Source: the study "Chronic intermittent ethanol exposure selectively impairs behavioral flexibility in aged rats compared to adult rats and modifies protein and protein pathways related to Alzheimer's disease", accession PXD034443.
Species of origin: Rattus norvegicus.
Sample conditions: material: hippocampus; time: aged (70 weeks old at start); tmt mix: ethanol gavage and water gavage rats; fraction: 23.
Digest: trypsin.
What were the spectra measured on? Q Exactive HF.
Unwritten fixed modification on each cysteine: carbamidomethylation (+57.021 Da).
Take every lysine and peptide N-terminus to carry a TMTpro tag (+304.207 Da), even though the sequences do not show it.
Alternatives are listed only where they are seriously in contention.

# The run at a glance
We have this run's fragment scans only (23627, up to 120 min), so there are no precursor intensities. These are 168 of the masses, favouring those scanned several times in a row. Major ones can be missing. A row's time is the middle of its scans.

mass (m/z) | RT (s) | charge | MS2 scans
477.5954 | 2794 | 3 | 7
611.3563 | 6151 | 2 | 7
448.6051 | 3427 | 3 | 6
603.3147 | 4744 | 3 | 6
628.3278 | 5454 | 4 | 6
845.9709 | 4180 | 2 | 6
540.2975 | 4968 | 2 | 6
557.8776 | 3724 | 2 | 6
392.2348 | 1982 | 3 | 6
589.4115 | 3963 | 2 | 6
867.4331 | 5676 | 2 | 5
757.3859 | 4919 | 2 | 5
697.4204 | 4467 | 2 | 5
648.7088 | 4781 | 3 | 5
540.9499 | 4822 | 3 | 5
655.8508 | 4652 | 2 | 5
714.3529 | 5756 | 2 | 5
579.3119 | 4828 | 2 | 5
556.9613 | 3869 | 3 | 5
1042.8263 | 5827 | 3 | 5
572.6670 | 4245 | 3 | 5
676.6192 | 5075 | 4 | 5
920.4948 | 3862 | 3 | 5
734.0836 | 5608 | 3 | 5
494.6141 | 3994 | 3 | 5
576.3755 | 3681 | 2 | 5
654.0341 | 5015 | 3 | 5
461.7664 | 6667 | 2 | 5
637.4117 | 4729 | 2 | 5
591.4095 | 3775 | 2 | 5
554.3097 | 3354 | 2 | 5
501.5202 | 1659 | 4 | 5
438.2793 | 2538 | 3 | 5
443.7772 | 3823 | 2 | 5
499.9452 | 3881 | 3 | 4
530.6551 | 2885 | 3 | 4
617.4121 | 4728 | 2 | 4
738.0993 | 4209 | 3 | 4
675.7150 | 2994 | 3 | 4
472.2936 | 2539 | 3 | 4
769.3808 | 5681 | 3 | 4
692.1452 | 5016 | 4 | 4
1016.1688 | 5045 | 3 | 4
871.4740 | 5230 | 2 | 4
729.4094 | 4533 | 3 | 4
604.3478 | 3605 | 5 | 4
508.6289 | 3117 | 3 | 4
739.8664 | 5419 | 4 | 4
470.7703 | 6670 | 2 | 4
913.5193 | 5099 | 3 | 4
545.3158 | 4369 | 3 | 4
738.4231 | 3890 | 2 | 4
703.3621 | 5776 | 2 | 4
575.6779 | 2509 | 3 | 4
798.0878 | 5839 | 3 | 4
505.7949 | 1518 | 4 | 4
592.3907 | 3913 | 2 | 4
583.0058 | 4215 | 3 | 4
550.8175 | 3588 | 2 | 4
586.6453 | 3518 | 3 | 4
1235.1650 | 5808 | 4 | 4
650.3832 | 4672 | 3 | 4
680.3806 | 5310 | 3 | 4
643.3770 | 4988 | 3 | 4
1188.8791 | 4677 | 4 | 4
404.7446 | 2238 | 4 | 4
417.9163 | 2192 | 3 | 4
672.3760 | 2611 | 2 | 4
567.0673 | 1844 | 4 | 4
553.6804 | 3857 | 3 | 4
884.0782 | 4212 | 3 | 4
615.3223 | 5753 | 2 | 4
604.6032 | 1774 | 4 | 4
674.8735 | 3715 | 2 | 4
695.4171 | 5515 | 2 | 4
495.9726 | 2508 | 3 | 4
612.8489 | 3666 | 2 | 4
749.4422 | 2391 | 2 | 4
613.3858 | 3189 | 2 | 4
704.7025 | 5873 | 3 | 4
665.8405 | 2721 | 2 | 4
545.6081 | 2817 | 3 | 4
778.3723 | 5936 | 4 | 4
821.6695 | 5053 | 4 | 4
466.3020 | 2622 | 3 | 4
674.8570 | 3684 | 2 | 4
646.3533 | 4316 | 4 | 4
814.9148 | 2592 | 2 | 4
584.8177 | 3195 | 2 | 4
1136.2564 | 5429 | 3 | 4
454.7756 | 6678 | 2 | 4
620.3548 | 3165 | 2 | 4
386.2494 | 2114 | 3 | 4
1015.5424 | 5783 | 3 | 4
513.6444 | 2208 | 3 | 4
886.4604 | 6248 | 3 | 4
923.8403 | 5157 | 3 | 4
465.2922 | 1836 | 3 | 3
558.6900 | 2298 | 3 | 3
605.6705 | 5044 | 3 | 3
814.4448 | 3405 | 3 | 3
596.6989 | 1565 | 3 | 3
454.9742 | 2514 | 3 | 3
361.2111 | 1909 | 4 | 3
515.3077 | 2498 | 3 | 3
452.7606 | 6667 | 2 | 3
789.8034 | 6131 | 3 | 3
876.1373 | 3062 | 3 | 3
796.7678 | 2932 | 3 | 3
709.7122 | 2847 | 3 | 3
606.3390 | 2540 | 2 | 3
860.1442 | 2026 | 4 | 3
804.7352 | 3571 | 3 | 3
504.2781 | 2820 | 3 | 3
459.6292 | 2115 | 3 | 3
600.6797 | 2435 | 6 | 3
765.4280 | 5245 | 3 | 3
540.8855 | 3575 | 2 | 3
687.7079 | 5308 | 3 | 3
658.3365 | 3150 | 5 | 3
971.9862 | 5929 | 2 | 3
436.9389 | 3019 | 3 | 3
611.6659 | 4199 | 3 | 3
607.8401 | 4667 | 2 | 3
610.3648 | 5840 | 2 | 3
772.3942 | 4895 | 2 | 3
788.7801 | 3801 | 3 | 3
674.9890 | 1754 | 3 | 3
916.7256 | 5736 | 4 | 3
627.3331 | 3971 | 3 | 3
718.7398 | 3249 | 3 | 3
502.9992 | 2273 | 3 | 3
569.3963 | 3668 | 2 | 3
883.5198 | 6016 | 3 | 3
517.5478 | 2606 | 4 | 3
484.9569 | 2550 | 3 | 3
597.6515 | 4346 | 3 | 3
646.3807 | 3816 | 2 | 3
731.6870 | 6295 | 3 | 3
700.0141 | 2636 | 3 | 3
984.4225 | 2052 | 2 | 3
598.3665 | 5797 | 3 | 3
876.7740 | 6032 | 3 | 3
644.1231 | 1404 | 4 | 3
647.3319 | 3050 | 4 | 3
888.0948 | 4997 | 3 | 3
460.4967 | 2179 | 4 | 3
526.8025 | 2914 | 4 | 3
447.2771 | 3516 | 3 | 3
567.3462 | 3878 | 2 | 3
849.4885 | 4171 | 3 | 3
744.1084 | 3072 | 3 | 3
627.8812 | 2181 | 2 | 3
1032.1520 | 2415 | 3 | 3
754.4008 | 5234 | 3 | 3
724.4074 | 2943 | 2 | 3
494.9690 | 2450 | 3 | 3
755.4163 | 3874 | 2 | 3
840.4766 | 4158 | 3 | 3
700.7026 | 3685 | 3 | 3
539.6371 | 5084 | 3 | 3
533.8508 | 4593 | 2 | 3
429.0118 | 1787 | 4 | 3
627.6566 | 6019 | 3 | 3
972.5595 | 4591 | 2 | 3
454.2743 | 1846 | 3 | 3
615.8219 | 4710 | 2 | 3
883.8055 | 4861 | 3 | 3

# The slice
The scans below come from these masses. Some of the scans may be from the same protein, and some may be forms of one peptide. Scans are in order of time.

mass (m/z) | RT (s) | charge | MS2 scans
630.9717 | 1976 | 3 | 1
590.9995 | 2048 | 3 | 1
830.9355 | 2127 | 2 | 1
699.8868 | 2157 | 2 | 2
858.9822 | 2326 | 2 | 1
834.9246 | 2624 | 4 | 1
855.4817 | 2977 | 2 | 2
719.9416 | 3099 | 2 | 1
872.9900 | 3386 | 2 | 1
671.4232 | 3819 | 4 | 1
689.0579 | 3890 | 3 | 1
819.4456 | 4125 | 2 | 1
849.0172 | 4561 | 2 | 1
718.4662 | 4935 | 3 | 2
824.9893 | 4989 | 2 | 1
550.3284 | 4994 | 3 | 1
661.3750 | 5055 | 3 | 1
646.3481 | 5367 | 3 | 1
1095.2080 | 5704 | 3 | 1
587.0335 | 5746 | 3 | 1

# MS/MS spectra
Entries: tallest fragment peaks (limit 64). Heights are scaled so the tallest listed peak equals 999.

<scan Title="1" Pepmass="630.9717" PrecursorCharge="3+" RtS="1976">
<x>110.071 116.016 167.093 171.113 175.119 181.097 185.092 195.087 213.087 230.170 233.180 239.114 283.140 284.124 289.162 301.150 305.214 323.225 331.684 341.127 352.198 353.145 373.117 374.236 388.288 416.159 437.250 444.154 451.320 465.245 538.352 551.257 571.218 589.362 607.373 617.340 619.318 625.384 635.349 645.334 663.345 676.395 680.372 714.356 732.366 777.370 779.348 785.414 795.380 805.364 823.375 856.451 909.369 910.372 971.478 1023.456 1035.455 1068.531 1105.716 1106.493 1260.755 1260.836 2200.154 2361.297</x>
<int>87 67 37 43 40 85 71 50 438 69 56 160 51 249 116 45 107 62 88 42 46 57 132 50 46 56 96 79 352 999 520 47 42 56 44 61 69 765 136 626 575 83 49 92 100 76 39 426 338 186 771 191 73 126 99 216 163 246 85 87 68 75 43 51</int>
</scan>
Fragment ions: y(1) at 451.320 | y(2) at 538.352 | y(3) at 625.384 | y(4) at 785.414 | y(5) at 856.451 | y(6) at 971.478 | y(7) at 1068.531 | b(1) at 465.245 | b(3) at 663.345 | b(4) at 823.375 | b(6) at 1035.455 | b(7) at 1106.493 | y(3)-H2O at 607.373 | b(3)-H2O at 645.334 | b(4)-H2O at 805.364 | a(1) at 437.250 | a(3) at 635.349 | a(4) at 795.380 | internal-PD-CO at 185.092 | internal-PD at 213.087 | internal-PDA at 284.124 | internal-CPD at 373.117 | internal-CPDA at 444.154 | internal-PTCPD at 571.218 | tag ion at 305.214
Interpretation: CPTCPDACSSK [high]
From: Integrin beta (rCG_52552, A6IRK0)

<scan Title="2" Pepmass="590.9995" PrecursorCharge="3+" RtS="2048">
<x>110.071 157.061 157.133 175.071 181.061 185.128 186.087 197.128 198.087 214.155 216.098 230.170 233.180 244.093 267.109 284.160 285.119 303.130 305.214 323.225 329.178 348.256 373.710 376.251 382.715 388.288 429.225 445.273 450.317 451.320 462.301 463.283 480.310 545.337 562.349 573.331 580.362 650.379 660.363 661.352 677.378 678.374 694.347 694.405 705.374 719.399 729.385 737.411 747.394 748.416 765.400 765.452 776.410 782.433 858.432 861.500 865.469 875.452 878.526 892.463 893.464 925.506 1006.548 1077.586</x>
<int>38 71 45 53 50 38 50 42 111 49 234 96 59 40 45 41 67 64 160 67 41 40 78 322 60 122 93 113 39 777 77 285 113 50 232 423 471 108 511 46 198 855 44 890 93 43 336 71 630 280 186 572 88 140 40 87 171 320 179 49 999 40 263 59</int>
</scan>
Fragment ions: y(1) at 451.320 | y(2) at 580.362 | y(3) at 694.405 | y(5) at 878.526 | b(1) at 376.251 | b(2) at 463.283 | b(4) at 678.374 | b(5) at 765.400 | b(6) at 893.464 | b(7) at 1006.548 | b(8) at 1077.586 | y(2)-H2O at 562.349 | y(3)-NH3 at 677.378 | y(4)-NH3 at 748.416 | y(5)-NH3 at 861.500 | b(2)-H2O at 445.273 | b(3)-H2O at 573.331 | b(4)-H2O at 660.363 | b(4)-NH3 at 661.352 | b(5)-H2O at 747.394 | b(6)-H2O at 875.452 | a(1) at 348.256 | a(4) at 650.379 | a(5) at 737.411 | a(6) at 865.469 | internal-SS-H2O at 157.061 | internal-LA-CO at 157.133 | internal-SS at 175.071 | internal-LA at 185.128 | internal-AN at 186.087 | internal-SQ-H2O at 198.087 | internal-SQ at 216.098 | internal-NE at 244.093 | internal-SQS-H2O at 285.119 | internal-SQS at 303.130 | tag ion at 305.214
Interpretation: ASQSSQLANEK [high]
From: Rho-associated protein kinase 1 (Rock1, Q63644)

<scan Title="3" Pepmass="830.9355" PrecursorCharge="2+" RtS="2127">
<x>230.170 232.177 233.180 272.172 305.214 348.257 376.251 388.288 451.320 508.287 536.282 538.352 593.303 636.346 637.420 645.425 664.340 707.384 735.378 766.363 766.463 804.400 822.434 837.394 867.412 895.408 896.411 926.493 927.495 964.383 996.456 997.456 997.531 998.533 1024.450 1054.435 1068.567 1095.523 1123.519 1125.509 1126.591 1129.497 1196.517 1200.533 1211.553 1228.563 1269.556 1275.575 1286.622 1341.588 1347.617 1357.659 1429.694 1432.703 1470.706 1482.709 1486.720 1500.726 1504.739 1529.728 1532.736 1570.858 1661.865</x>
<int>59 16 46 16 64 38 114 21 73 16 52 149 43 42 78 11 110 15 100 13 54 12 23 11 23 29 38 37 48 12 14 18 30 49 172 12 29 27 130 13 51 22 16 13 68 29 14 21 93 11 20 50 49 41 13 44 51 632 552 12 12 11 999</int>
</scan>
Fragment ions: y(1) at 451.320 | y(2) at 538.352 | y(3) at 637.420 | y(4) at 766.463 | y(5) at 926.493 | y(6) at 997.531 | y(7) at 1068.567 | b(1) at 376.251 | b(2) at 536.282 | b(3) at 593.303 | b(4) at 664.340 | b(5) at 735.378 | b(6) at 895.408 | b(7) at 1024.450 | b(8) at 1123.519 | a(1) at 348.257 | a(2) at 508.287 | a(4) at 636.346 | a(5) at 707.384 | a(6) at 867.412 | a(7) at 996.456 | a(8) at 1095.523 | tag ion at 305.214 | a(7) 13C at 997.456
Interpretation: ACGAACEVSK [high]
From: Rho GTPase-activating protein 21 (Arhgap21, A0A8I6GDA1)

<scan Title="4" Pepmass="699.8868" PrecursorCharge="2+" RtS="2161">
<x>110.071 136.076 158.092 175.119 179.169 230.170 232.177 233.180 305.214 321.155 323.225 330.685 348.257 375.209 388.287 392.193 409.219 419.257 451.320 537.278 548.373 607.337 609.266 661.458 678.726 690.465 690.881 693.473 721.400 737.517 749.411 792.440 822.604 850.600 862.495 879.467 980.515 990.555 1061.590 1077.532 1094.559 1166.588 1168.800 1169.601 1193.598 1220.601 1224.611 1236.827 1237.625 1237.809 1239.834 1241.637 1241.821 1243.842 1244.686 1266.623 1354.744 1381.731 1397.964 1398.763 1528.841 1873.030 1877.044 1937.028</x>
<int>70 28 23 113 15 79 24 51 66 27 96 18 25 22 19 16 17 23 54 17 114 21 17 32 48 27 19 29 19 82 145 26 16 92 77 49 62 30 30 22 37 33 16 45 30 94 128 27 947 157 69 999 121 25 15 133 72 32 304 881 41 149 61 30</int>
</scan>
Fragment ions: y(1) at 175.119 | y(3) at 409.219 | y(4) at 537.278 | y(6) at 721.400 | y(7) at 792.440 | y(8) at 879.467 | y(9) at 980.515 | b(1) at 419.257 | b(3) at 607.337 | b(5) at 749.411 | b(6) at 862.495 | b(7) at 990.555 | b(8) at 1061.590 | y(1)-NH3 at 158.092 | y(2)-NH3 at 321.155 | y(3)-NH3 at 392.193 | precursor-H2O++ at 690.881 | precursor at 1398.763 | Y immonium at 136.076 | tag ion at 305.214
Interpretation: NTSAAIQAYR [fairly high]
From: Cell division cycle 23 (Cdc23, A0A8I6AB31)

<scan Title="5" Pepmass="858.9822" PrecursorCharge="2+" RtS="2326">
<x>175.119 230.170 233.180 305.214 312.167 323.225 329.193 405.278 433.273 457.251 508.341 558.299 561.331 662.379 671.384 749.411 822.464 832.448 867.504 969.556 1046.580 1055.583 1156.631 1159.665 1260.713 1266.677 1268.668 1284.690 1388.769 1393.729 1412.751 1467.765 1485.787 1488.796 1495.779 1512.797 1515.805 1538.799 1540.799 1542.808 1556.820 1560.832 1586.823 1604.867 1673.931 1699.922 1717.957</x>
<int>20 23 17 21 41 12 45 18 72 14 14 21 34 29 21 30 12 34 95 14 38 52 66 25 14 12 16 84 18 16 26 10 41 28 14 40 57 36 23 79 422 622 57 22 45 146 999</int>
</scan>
Fragment ions: y(1) at 175.119 | y(3) at 329.193 | y(4) at 457.251 | y(5) at 558.299 | y(6) at 671.384 | y(8) at 867.504 | y(10) at 1055.583 | y(11) at 1156.631 | y(12) at 1284.690 | b(1) at 433.273 | b(2) at 561.331 | b(3) at 662.379 | b(4) at 749.411 | b(7) at 1046.580 | b(8) at 1159.665 | b(9) at 1260.713 | b(10) at 1388.769 | y(3)-NH3 at 312.167 | y(12)-H2O at 1266.677 | b(5)-H2O at 832.448 | a(1) at 405.278 | tag ion at 305.214
Interpretation: QQTSTPVLTQPGR [high]
From: Rho GTPase-activating protein 21 (Arhgap21, A0A8I6GDA1)

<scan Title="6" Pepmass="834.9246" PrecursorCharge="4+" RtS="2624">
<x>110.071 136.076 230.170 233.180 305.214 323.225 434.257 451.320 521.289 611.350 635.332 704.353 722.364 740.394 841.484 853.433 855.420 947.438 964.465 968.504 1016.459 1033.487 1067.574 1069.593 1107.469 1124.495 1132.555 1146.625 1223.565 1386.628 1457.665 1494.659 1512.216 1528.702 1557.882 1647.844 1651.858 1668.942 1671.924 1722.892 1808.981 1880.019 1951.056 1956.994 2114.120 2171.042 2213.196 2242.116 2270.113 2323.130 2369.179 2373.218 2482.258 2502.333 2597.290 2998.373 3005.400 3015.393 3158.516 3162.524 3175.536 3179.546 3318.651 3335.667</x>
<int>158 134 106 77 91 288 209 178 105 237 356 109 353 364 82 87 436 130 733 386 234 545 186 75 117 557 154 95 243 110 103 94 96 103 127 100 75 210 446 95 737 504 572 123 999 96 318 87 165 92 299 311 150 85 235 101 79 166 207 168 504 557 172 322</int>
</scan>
Fragment ions: no assignments
Interpretation: no reliable match

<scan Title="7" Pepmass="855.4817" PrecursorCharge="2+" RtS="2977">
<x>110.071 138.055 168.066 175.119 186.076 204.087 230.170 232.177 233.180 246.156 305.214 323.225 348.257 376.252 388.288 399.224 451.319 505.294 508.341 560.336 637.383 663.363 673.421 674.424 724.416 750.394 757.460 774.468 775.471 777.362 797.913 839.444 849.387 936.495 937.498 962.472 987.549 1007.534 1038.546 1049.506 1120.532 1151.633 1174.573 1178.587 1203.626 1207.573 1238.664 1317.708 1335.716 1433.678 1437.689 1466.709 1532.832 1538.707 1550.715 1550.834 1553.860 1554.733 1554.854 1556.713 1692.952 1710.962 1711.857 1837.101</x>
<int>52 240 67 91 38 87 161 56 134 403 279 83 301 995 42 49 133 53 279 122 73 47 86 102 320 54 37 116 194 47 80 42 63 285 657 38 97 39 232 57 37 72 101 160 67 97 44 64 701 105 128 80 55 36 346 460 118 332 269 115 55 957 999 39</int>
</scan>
Fragment ions: y(1) at 451.319 | y(2) at 508.341 | y(3) at 637.383 | y(4) at 724.416 | y(5) at 839.444 | y(6) at 936.495 | b(1) at 376.252 | b(3) at 560.336 | b(4) at 673.421 | b(5) at 774.468 | a(1) at 348.257 | internal-PSLT at 399.224 | tag ion at 305.214
Interpretation: APSLTPDSEGK [high]
From: Protein transport protein sec16 (Sec16a, A0A8I5ZTA3)

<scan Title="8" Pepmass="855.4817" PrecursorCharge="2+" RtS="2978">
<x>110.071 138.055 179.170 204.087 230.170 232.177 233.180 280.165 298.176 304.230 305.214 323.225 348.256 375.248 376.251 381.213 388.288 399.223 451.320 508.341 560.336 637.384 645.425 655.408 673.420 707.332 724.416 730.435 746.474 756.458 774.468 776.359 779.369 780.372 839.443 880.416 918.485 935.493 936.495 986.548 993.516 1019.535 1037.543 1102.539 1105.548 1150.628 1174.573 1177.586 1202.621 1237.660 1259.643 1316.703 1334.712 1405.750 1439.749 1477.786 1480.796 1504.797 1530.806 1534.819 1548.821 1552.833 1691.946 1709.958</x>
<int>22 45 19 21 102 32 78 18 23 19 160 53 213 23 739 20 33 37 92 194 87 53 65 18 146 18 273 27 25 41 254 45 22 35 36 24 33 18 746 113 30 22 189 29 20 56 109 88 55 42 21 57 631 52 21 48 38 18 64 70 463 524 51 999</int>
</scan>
The same precursor as scan 7 and at about the same time. Shared peaks include that scan's b(4), b(5), y(1), y(2), y(3), y(4), y(5) and y(6).
Fragment ions: y(1) at 451.320 | y(2) at 508.341 | y(3) at 637.384 | y(4) at 724.416 | y(5) at 839.443 | y(6) at 936.495 | y(7) at 1037.543 | y(8) at 1150.628 | y(9) at 1237.660 | y(10) at 1334.712 | b(1) at 376.251 | b(3) at 560.336 | b(4) at 673.420 | b(5) at 774.468 | b(7) at 986.548 | b(9) at 1202.621 | b(10) at 1259.643 | y(6)-H2O at 918.485 | y(7)-H2O at 1019.535 | y(10)-H2O at 1316.703 | b(4)-H2O at 655.408 | b(5)-H2O at 756.458 | a(1) at 348.256 | a(4) at 645.425 | a(5) at 746.474 | precursor at 1709.958 | internal-PSL-H2O at 280.165 | internal-PSL at 298.176 | internal-PSLT at 399.223 | tag ion at 305.214
Interpretation: APSLTPDSEGK [high]
From: Protein transport protein sec16 (Sec16a, A0A8I5ZTA3)

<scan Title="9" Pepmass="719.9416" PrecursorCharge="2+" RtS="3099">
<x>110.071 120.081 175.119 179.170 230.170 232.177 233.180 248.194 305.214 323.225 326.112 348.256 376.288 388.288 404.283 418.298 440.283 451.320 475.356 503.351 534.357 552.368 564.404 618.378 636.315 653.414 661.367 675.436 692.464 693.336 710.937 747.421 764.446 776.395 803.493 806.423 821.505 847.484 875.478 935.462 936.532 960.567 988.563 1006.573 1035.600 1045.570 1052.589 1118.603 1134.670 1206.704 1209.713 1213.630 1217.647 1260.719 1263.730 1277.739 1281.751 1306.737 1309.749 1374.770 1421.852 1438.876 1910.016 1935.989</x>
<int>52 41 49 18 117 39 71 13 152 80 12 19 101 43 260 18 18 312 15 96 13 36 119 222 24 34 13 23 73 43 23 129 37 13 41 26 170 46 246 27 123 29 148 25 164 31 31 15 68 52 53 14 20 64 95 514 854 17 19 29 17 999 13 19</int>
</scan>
Fragment ions: y(1) at 451.320 | y(2) at 564.404 | y(3) at 692.464 | y(4) at 821.505 | y(5) at 936.532 | y(6) at 1035.600 | b(1) at 404.283 | b(2) at 503.351 | b(3) at 618.378 | b(4) at 747.421 | b(5) at 875.478 | b(6) at 988.563 | y(3)-NH3 at 675.436 | y(4)-H2O at 803.493 | a(1) at 376.288 | a(2) at 475.356 | a(5) at 847.484 | a(6) at 960.567 | precursor-H2O++ at 710.937 | precursor at 1438.876 | tag ion at 305.214
Interpretation: VVDEQLK [high]
From: Capping protein regulator and myosin 1 linker 1 (Carmil1, A0A8I6A2B1)

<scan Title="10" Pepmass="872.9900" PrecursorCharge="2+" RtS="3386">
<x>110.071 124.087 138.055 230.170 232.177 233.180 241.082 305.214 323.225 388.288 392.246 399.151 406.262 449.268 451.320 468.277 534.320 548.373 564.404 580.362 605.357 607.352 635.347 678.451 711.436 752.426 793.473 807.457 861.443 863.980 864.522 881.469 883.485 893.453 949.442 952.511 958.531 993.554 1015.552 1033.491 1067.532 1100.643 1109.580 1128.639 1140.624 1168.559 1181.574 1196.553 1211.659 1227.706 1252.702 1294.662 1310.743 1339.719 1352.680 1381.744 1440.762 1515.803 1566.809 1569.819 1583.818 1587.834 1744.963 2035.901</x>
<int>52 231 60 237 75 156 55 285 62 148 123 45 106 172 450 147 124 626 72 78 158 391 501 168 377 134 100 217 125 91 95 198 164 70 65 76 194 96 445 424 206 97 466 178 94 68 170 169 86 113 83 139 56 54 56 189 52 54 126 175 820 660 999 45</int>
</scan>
Fragment ions: y(1) at 451.320 | y(2) at 564.404 | y(3) at 678.451 | y(4) at 793.473 | y(6) at 993.554 | y(7) at 1140.624 | y(8) at 1211.659 | y(9) at 1339.719 | b(1) at 406.262 | b(2) at 534.320 | b(3) at 605.357 | b(4) at 752.426 | b(5) at 881.469 | b(6) at 952.511 | b(7) at 1067.532 | b(8) at 1181.574 | b(9) at 1294.662 | precursor-H2O++ at 863.980 | precursor at 1744.963 | tag ion at 305.214
Interpretation: TQAFEADNLK [high]
From: Rho-associated protein kinase 1 (Rock1, Q63644)

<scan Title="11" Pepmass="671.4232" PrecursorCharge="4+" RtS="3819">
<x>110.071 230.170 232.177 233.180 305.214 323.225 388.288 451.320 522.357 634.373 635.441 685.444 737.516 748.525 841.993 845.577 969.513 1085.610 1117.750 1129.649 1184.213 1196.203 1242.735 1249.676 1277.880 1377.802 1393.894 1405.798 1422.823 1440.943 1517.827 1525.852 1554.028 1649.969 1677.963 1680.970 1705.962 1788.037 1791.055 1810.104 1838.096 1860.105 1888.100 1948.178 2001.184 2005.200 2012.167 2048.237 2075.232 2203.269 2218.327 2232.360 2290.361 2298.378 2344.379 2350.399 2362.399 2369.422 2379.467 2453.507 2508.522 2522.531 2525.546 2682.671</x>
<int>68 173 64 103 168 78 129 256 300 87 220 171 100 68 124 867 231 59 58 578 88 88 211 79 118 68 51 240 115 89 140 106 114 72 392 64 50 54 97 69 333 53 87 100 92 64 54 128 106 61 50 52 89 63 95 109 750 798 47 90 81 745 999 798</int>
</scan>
Fragment ions: y(1) at 451.320 | y(2) at 522.357 | y(3) at 635.441 | y(4) at 748.525 | y(5) at 845.577 | y(6) at 1277.880 | y(7) at 1440.943 | y(8) at 1554.028 | b(1) at 737.516 | b(4) at 1129.649 | b(5) at 1242.735 | b(6) at 1405.798 | b(7) at 1838.096 | b(9) at 2048.237 | b(11) at 2232.360 | a(6) at 1377.802 | a(7) at 1810.104 | precursor at 2682.671 | tag ion at 305.214
Interpretation: KYNDIYKPLLAK [high]
From: Nucleosome assembly protein 1-like 5 (Nap1l5, Q5PPG6)

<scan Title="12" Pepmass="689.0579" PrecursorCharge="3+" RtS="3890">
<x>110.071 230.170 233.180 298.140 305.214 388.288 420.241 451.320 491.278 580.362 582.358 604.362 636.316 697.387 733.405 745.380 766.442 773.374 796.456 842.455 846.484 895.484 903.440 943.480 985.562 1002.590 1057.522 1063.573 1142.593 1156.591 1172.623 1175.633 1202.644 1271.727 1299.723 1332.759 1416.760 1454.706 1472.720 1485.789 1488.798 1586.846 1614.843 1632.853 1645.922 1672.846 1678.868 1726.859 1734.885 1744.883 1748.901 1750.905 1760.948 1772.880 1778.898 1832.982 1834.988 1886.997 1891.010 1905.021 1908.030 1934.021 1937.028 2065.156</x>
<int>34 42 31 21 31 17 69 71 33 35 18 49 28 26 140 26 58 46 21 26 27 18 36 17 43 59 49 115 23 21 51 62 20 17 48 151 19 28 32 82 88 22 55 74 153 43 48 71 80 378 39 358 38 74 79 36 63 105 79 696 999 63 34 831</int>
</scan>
Fragment ions: y(1) at 451.320 | y(2) at 580.362 | y(3) at 766.442 | y(4) at 895.484 | y(6) at 1063.573 | y(8) at 1332.759 | y(11) at 1645.922 | b(1) at 420.241 | b(2) at 491.278 | b(3) at 604.362 | b(4) at 733.405 | b(5) at 846.484 | b(6) at 1002.590 | b(9) at 1299.723 | b(10) at 1485.789 | b(11) at 1614.843 | y(7)-NH3 at 1202.644 | b(6)-NH3 at 985.562 | a(9) at 1271.727 | a(11) at 1586.846 | precursor at 2065.156 | tag ion at 305.214
Interpretation: DALELRPAEWEK [high]
From: Adhesion G protein-coupled receptor B3 (Adgrb3, D4A831)

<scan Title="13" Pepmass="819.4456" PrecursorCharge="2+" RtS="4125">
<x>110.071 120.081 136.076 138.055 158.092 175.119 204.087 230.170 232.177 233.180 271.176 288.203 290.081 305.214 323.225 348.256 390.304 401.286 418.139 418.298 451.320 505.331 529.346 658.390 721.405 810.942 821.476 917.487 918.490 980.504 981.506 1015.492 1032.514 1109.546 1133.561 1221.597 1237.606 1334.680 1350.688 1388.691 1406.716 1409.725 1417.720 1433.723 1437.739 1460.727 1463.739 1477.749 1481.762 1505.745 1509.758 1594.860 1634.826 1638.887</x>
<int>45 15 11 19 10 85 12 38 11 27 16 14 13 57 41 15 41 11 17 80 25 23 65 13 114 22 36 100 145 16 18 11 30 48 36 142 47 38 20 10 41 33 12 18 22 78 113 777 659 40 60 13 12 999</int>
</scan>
Fragment ions: y(1) at 175.119 | y(2) at 288.203 | y(3) at 401.286 | y(4) at 529.346 | y(5) at 658.390 | y(7) at 917.487 | y(8) at 1032.514 | y(9) at 1133.561 | b(1) at 418.298 | b(2) at 505.331 | b(4) at 721.405 | b(6) at 980.504 | b(7) at 1109.546 | b(8) at 1237.606 | b(9) at 1350.688 | y(1)-NH3 at 158.092 | y(2)-NH3 at 271.176 | y(8)-NH3 at 1015.492 | a(1) at 390.304 | tag ion at 305.214 | b(6) 13C at 981.506
Interpretation: LSTDVCEQILR [high]
From: Capping protein regulator and myosin 1 linker 1 (Carmil1, A0A8I6A2B1)

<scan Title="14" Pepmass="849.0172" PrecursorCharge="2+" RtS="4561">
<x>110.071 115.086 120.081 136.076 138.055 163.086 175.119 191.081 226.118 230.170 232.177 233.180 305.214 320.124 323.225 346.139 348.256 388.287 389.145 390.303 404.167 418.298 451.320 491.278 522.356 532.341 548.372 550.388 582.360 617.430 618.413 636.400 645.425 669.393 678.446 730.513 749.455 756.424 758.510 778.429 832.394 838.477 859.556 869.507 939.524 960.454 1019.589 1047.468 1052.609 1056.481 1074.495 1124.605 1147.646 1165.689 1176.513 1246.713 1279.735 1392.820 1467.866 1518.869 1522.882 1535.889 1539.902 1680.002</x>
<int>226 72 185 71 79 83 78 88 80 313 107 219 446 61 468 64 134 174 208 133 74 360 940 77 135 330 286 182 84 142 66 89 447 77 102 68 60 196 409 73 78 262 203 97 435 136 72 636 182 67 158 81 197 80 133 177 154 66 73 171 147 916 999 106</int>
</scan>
Fragment ions: y(1) at 451.320 | y(2) at 550.388 | y(3) at 678.446 | y(4) at 838.477 | y(5) at 939.524 | y(6) at 1052.609 | y(7) at 1165.689 | y(8) at 1279.735 | b(1) at 418.298 | b(2) at 532.341 | b(3) at 645.425 | b(4) at 758.510 | b(5) at 859.556 | b(6) at 1019.589 | b(7) at 1147.646 | b(8) at 1246.713 | a(1) at 390.303 | a(3) at 617.430 | a(4) at 730.513 | tag ion at 305.214
Interpretation: LNLLTCQVK [high]
From: Arf-GAP with SH3 domain, ANK repeat and PH domain-containing protein 1 (Asap1, Q1AAU6)

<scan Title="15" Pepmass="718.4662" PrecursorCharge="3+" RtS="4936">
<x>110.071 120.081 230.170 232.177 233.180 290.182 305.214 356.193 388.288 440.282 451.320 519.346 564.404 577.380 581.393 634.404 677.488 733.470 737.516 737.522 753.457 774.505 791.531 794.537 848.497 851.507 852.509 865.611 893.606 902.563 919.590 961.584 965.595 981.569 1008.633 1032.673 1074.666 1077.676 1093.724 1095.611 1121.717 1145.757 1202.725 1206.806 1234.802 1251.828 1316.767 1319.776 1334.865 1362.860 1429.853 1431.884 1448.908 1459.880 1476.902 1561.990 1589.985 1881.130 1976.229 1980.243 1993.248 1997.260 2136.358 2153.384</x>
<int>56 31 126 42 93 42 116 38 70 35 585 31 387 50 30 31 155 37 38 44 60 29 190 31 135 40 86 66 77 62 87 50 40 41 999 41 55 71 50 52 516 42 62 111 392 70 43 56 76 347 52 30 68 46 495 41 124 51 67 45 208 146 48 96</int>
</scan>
Fragment ions: y(1) at 451.320 | y(2) at 564.404 | y(3) at 677.488 | y(4) at 791.531 | y(5) at 919.590 | y(6) at 1032.673 | y(7) at 1145.757 | b(1) at 737.516 | b(2) at 794.537 | b(3) at 893.606 | b(4) at 1008.633 | b(5) at 1121.717 | b(6) at 1234.802 | b(7) at 1362.860 | b(8) at 1476.902 | b(9) at 1589.985 | y(4)-NH3 at 774.505 | y(5)-NH3 at 902.563 | b(8)-NH3 at 1459.880 | a(3) at 865.611 | a(5) at 1093.724 | a(6) at 1206.806 | a(7) at 1334.865 | a(8) at 1448.908 | a(9) at 1561.990 | precursor at 2153.384 | internal-LQN at 356.193 | tag ion at 305.214
Interpretation: KGVDLLQNLIK [high]
From: Arf-GAP with SH3 domain, ANK repeat and PH domain-containing protein 1 (Asap1, Q1AAU6)

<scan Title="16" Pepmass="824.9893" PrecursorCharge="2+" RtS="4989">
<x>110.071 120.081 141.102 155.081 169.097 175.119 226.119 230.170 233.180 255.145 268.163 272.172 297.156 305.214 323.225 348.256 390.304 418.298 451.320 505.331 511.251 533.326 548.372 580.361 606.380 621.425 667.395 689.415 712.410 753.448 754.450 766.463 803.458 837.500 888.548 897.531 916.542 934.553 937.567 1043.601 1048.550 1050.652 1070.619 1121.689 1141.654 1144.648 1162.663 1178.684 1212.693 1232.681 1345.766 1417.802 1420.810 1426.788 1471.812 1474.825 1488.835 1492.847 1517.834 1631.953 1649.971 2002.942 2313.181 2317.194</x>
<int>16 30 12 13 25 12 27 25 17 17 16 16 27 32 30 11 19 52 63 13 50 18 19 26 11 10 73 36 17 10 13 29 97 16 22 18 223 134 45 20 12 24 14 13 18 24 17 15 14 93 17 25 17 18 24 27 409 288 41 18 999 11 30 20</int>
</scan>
Fragment ions: y(1) at 175.119 | y(2) at 272.172 | y(6) at 712.410 | y(9) at 1043.601 | y(10) at 1144.648 | b(1) at 418.298 | b(2) at 505.331 | b(3) at 606.380 | b(4) at 753.448 | b(6) at 937.567 | b(7) at 1050.652 | b(8) at 1121.689 | y(2)-NH3 at 255.145 | a(1) at 390.304 | F immonium at 120.081 | tag ion at 305.214
Interpretation: LSTFAILAQQPR [fairly high]
From: Adhesion G protein-coupled receptor B3 (Adgrb3, D4A831)

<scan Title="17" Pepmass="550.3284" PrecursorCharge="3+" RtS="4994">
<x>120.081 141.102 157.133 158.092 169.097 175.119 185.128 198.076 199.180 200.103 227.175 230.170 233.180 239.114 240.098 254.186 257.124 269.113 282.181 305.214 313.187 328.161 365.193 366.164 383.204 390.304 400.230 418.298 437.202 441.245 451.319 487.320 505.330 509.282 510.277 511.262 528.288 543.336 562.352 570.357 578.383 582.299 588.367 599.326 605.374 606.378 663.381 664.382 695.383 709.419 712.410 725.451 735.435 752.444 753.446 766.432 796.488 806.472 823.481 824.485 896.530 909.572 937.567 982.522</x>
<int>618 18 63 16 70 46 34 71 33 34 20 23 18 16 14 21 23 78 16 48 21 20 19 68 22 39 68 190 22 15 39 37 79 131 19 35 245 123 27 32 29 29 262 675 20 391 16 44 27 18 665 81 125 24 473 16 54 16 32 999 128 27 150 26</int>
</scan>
Same neutral mass as scan 16, in a different charge state and at about the same time. Recurring here: scan 16's b(1), b(2), b(3), b(4), b(6), y(1) and y(6).
Fragment ions: y(1) at 175.119 | y(3) at 400.230 | y(4) at 528.288 | y(5) at 599.326 | y(6) at 712.410 | y(8) at 896.530 | b(1) at 418.298 | b(2) at 505.330 | b(3) at 606.378 | b(4) at 753.446 | b(5) at 824.485 | b(6) at 937.567 | y(1)-NH3 at 158.092 | y(3)-NH3 at 383.204 | y(4)-H2O at 510.277 | y(4)-NH3 at 511.262 | y(5)-NH3 at 582.299 | y(6)-NH3 at 695.383 | b(2)-H2O at 487.320 | b(3)-H2O at 588.367 | b(4)-H2O at 735.435 | b(5)-H2O at 806.472 | a(1) at 390.304 | a(3) at 578.383 | a(4) at 725.451 | a(5) at 796.488 | a(6) at 909.572 | internal-AI-CO at 157.133 | internal-AI at 185.128 | internal-IL-CO at 199.180 | internal-AQ at 200.103 | internal-IL at 227.175 | internal-QQ at 257.124 | internal-LAQ at 313.187 | internal-AQQ at 328.161 | internal-LAQQ at 441.245 | F immonium at 120.081 | tag ion at 305.214
Interpretation: LSTFAILAQQPR [high]
From: Adhesion G protein-coupled receptor B3 (Adgrb3, D4A831)

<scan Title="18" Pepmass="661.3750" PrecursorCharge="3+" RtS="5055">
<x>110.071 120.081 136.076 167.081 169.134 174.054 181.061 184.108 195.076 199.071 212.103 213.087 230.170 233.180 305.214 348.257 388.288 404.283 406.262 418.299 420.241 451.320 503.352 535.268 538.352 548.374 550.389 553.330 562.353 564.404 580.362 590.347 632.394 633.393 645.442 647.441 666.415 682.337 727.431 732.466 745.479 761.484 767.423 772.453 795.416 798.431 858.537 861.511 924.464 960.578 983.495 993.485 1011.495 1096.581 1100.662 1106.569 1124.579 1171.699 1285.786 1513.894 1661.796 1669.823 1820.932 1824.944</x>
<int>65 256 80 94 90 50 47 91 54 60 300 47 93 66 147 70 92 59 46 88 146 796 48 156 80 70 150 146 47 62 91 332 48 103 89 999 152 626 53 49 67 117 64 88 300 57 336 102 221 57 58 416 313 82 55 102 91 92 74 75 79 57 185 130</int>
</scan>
Fragment ions: y(1) at 451.320 | y(2) at 550.389 | y(3) at 647.441 | y(4) at 761.484 | y(5) at 858.537 | b(1) at 420.241 | b(2) at 535.268 | b(3) at 682.337 | b(4) at 795.416 | b(5) at 924.464 | b(6) at 1011.495 | b(7) at 1124.579 | b(6)-H2O at 993.485 | b(7)-H2O at 1106.569 | a(4) at 767.423 | a(6) at 983.495 | a(7) at 1096.581 | internal-PN-CO at 184.108 | internal-PN at 212.103 | F immonium at 120.081 | tag ion at 305.214
Interpretation: N(deam)DFIESLPNPVK [high]
From: Nucleosome assembly protein 1-like 5 (Nap1l5, Q5PPG6)

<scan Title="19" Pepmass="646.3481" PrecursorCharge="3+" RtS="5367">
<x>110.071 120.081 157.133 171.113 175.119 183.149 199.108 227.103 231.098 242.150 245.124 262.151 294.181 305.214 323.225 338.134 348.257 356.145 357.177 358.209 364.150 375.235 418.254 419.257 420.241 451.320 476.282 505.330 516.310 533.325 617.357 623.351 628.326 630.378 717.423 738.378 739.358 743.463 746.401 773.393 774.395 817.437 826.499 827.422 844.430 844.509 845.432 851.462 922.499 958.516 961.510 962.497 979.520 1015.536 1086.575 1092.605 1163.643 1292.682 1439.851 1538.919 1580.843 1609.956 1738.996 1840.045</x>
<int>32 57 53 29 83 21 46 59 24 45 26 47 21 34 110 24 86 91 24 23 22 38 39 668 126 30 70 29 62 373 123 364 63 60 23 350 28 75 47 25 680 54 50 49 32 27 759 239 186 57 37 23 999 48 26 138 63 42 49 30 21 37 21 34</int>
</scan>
Fragment ions: y(1) at 175.119 | y(2) at 262.151 | y(3) at 375.235 | y(4) at 476.282 | y(5) at 623.351 | y(6) at 738.378 | y(7) at 851.462 | y(8) at 922.499 | y(9) at 979.520 | y(10) at 1092.605 | y(11) at 1163.643 | y(12) at 1292.682 | b(1) at 419.257 | b(2) at 516.310 | b(4) at 774.395 | b(5) at 845.432 | b(6) at 958.516 | b(7) at 1015.536 | b(8) at 1086.575 | y(2)-NH3 at 245.124 | y(3)-NH3 at 358.209 | y(9)-H2O at 961.510 | y(9)-NH3 at 962.497 | b(3)-NH3 at 628.326 | b(5)-H2O at 827.422 | a(3) at 617.357 | a(4) at 746.401 | a(5) at 817.437 | internal-IG at 171.113 | internal-PE-CO at 199.108 | internal-PE at 227.103 | internal-AIG at 242.150 | internal-PEE-H2O at 338.134 | internal-PEE at 356.145 | internal-GALD at 357.177 | internal-DFT at 364.150 | F immonium at 120.081 | tag ion at 305.214
Interpretation: NPEEAIGALDFTLSR [high]
From: Protein transport protein sec16 (Sec16a, A0A8I5ZTA3)

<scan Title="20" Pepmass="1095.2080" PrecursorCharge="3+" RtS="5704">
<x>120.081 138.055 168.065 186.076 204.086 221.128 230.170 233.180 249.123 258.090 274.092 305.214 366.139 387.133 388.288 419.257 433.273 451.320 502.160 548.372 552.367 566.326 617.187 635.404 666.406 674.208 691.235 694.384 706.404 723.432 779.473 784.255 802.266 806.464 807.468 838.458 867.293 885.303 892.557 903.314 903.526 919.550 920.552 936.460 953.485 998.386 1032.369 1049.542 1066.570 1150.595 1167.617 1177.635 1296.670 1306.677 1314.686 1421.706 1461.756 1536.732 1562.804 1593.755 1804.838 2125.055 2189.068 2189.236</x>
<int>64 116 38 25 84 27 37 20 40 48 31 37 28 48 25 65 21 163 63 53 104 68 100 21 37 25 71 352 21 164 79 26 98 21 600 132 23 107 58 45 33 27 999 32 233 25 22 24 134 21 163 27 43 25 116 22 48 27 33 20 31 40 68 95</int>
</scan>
Fragment ions: y(1) at 451.320 | y(2) at 552.367 | y(3) at 666.406 | y(4) at 723.432 | y(5) at 838.458 | y(6) at 953.485 | y(7) at 1066.570 | y(8) at 1167.617 | y(9) at 1314.686 | y(10) at 1461.756 | y(11) at 1562.804 | b(1) at 419.257 | b(2) at 566.326 | b(3) at 694.384 | b(4) at 807.468 | b(5) at 920.552 | b(7) at 1177.635 | b(8) at 1306.677 | b(9) at 1421.706 | b(10) at 1536.732 | b(11) at 1593.755 | y(4)-NH3 at 706.404 | y(6)-NH3 at 936.460 | y(7)-NH3 at 1049.542 | y(8)-NH3 at 1150.595 | y(9)-H2O at 1296.670 | b(5)-NH3 at 903.526 | b(13)-H2O at 1804.838 | a(4) at 779.473 | a(5) at 892.557 | internal-TF-CO at 221.128 | internal-TF at 249.123 | internal-PC at 258.090 | internal-PCE at 387.133 | internal-PCED at 502.160 | internal-PCEDD at 617.187 | internal-PCEDDG at 674.208 | F immonium at 120.081 | tag ion at 305.214
Interpretation: NFQILPCEDDGQTFFTLDDGNTK [high]
From: Growth factor receptor-bound protein 10 (Grb10, P0CE43)

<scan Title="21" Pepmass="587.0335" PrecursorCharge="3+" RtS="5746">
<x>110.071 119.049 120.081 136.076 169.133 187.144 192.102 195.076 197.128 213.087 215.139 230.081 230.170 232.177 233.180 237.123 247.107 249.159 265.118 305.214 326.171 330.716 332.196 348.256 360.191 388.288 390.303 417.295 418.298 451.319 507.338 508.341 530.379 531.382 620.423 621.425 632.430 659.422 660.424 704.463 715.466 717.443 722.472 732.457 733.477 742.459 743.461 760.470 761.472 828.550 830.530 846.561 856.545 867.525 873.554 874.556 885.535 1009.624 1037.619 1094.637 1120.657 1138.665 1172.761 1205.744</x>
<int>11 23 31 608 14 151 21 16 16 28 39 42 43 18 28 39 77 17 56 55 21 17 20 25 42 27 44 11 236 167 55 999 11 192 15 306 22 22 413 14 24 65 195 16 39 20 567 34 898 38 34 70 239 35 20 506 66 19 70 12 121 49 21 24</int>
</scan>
Fragment ions: y(1) at 451.319 | y(2) at 508.341 | y(3) at 621.425 | y(4) at 722.472 | y(5) at 885.535 | b(1) at 418.298 | b(2) at 531.382 | b(3) at 660.424 | b(4) at 761.472 | b(5) at 874.556 | b(6) at 1037.619 | b(7) at 1138.665 | y(4)-H2O at 704.463 | y(5)-H2O at 867.525 | b(4)-H2O at 743.461 | b(5)-H2O at 856.545 | b(7)-H2O at 1120.657 | a(1) at 390.303 | a(3) at 632.430 | a(4) at 733.477 | a(5) at 846.561 | a(6) at 1009.624 | internal-TL-CO at 187.144 | internal-TL-H2O at 197.128 | internal-TL at 215.139 | internal-YT-CO at 237.123 | internal-YT-H2O at 247.107 | internal-YT at 265.118 | Y immonium at 136.076 | tag ion at 305.214
Interpretation: ILETLYTLGK [high]
From: FHF complex subunit HOOK interacting protein 2A (Fhip2a, D4A3I5)

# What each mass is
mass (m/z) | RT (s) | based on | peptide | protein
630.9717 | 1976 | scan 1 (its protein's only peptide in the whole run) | CPTCPDACSSK | Integrin beta (A6IRK0) (rests on one peptide)
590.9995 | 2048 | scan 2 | ASQSSQLANEK | Rock1
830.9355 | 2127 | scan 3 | ACGAACEVSK | Arhgap21
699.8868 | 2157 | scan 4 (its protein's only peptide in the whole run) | NTSAAIQAYR | Cdc23 (rests on one peptide)
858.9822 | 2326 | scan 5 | QQTSTPVLTQPGR | Arhgap21
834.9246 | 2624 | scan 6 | not assigned | -
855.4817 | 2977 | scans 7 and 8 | APSLTPDSEGK | Sec16a
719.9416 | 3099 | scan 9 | VVDEQLK | Carmil1
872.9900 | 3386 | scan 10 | TQAFEADNLK | Rock1
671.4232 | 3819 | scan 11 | KYNDIYKPLLAK | Nap1l5
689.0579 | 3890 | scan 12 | DALELRPAEWEK | Adgrb3
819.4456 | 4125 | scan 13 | LSTDVCEQILR | Carmil1
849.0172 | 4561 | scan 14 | LNLLTCQVK | Asap1
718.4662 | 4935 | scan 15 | KGVDLLQNLIK | Asap1
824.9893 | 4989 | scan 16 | LSTFAILAQQPR | Adgrb3
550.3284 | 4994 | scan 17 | LSTFAILAQQPR | Adgrb3
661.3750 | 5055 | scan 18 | N(deam)DFIESLPNPVK | Nap1l5
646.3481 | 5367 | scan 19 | NPEEAIGALDFTLSR | Sec16a
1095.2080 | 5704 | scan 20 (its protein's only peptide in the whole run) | NFQILPCEDDGQTFFTLDDGNTK | Grb10 (rests on one peptide)
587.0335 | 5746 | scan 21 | ILETLYTLGK | Fhip2a

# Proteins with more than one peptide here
- Scans 2 and 10: 2 peptides of Rho-associated protein kinase 1 (Rock1, Q63644). These scans cover residues 529-539 and 792-801 of its 1369 residues.
- Scans 3 and 5: 2 peptides of Rho GTPase-activating protein 21 (Arhgap21, A0A8I6GDA1). These scans cover residues 19-28 and 234-246 of its 1981 residues.
- Scans 7, 8 and 19: 2 peptides of Protein transport protein sec16 (Sec16a, A0A8I5ZTA3). These scans cover residues 993-1007 and 2087-2097 of its 2366 residues.
- Scans 9 and 13: 2 peptides of Capping protein regulator and myosin 1 linker 1 (Carmil1, A0A8I6A2B1). These scans cover residues 230-240 and 770-776 of its 1423 residues.
- Scans 11 and 18: 2 peptides of Nucleosome assembly protein 1-like 5 (Nap1l5, Q5PPG6). These scans cover residues 54-65 and 95-106 of its 155 residues.
- Scans 12, 16 and 17: 2 peptides of Adhesion G protein-coupled receptor B3 (Adgrb3, D4A831). These scans cover residues 856-867 and 1494-1505 of its 1522 residues.
- Scans 14 and 15: 2 peptides of Arf-GAP with SH3 domain, ANK repeat and PH domain-containing protein 1 (Asap1, Q1AAU6). These scans cover residues 232-242 and 380-388 of its 1144 residues.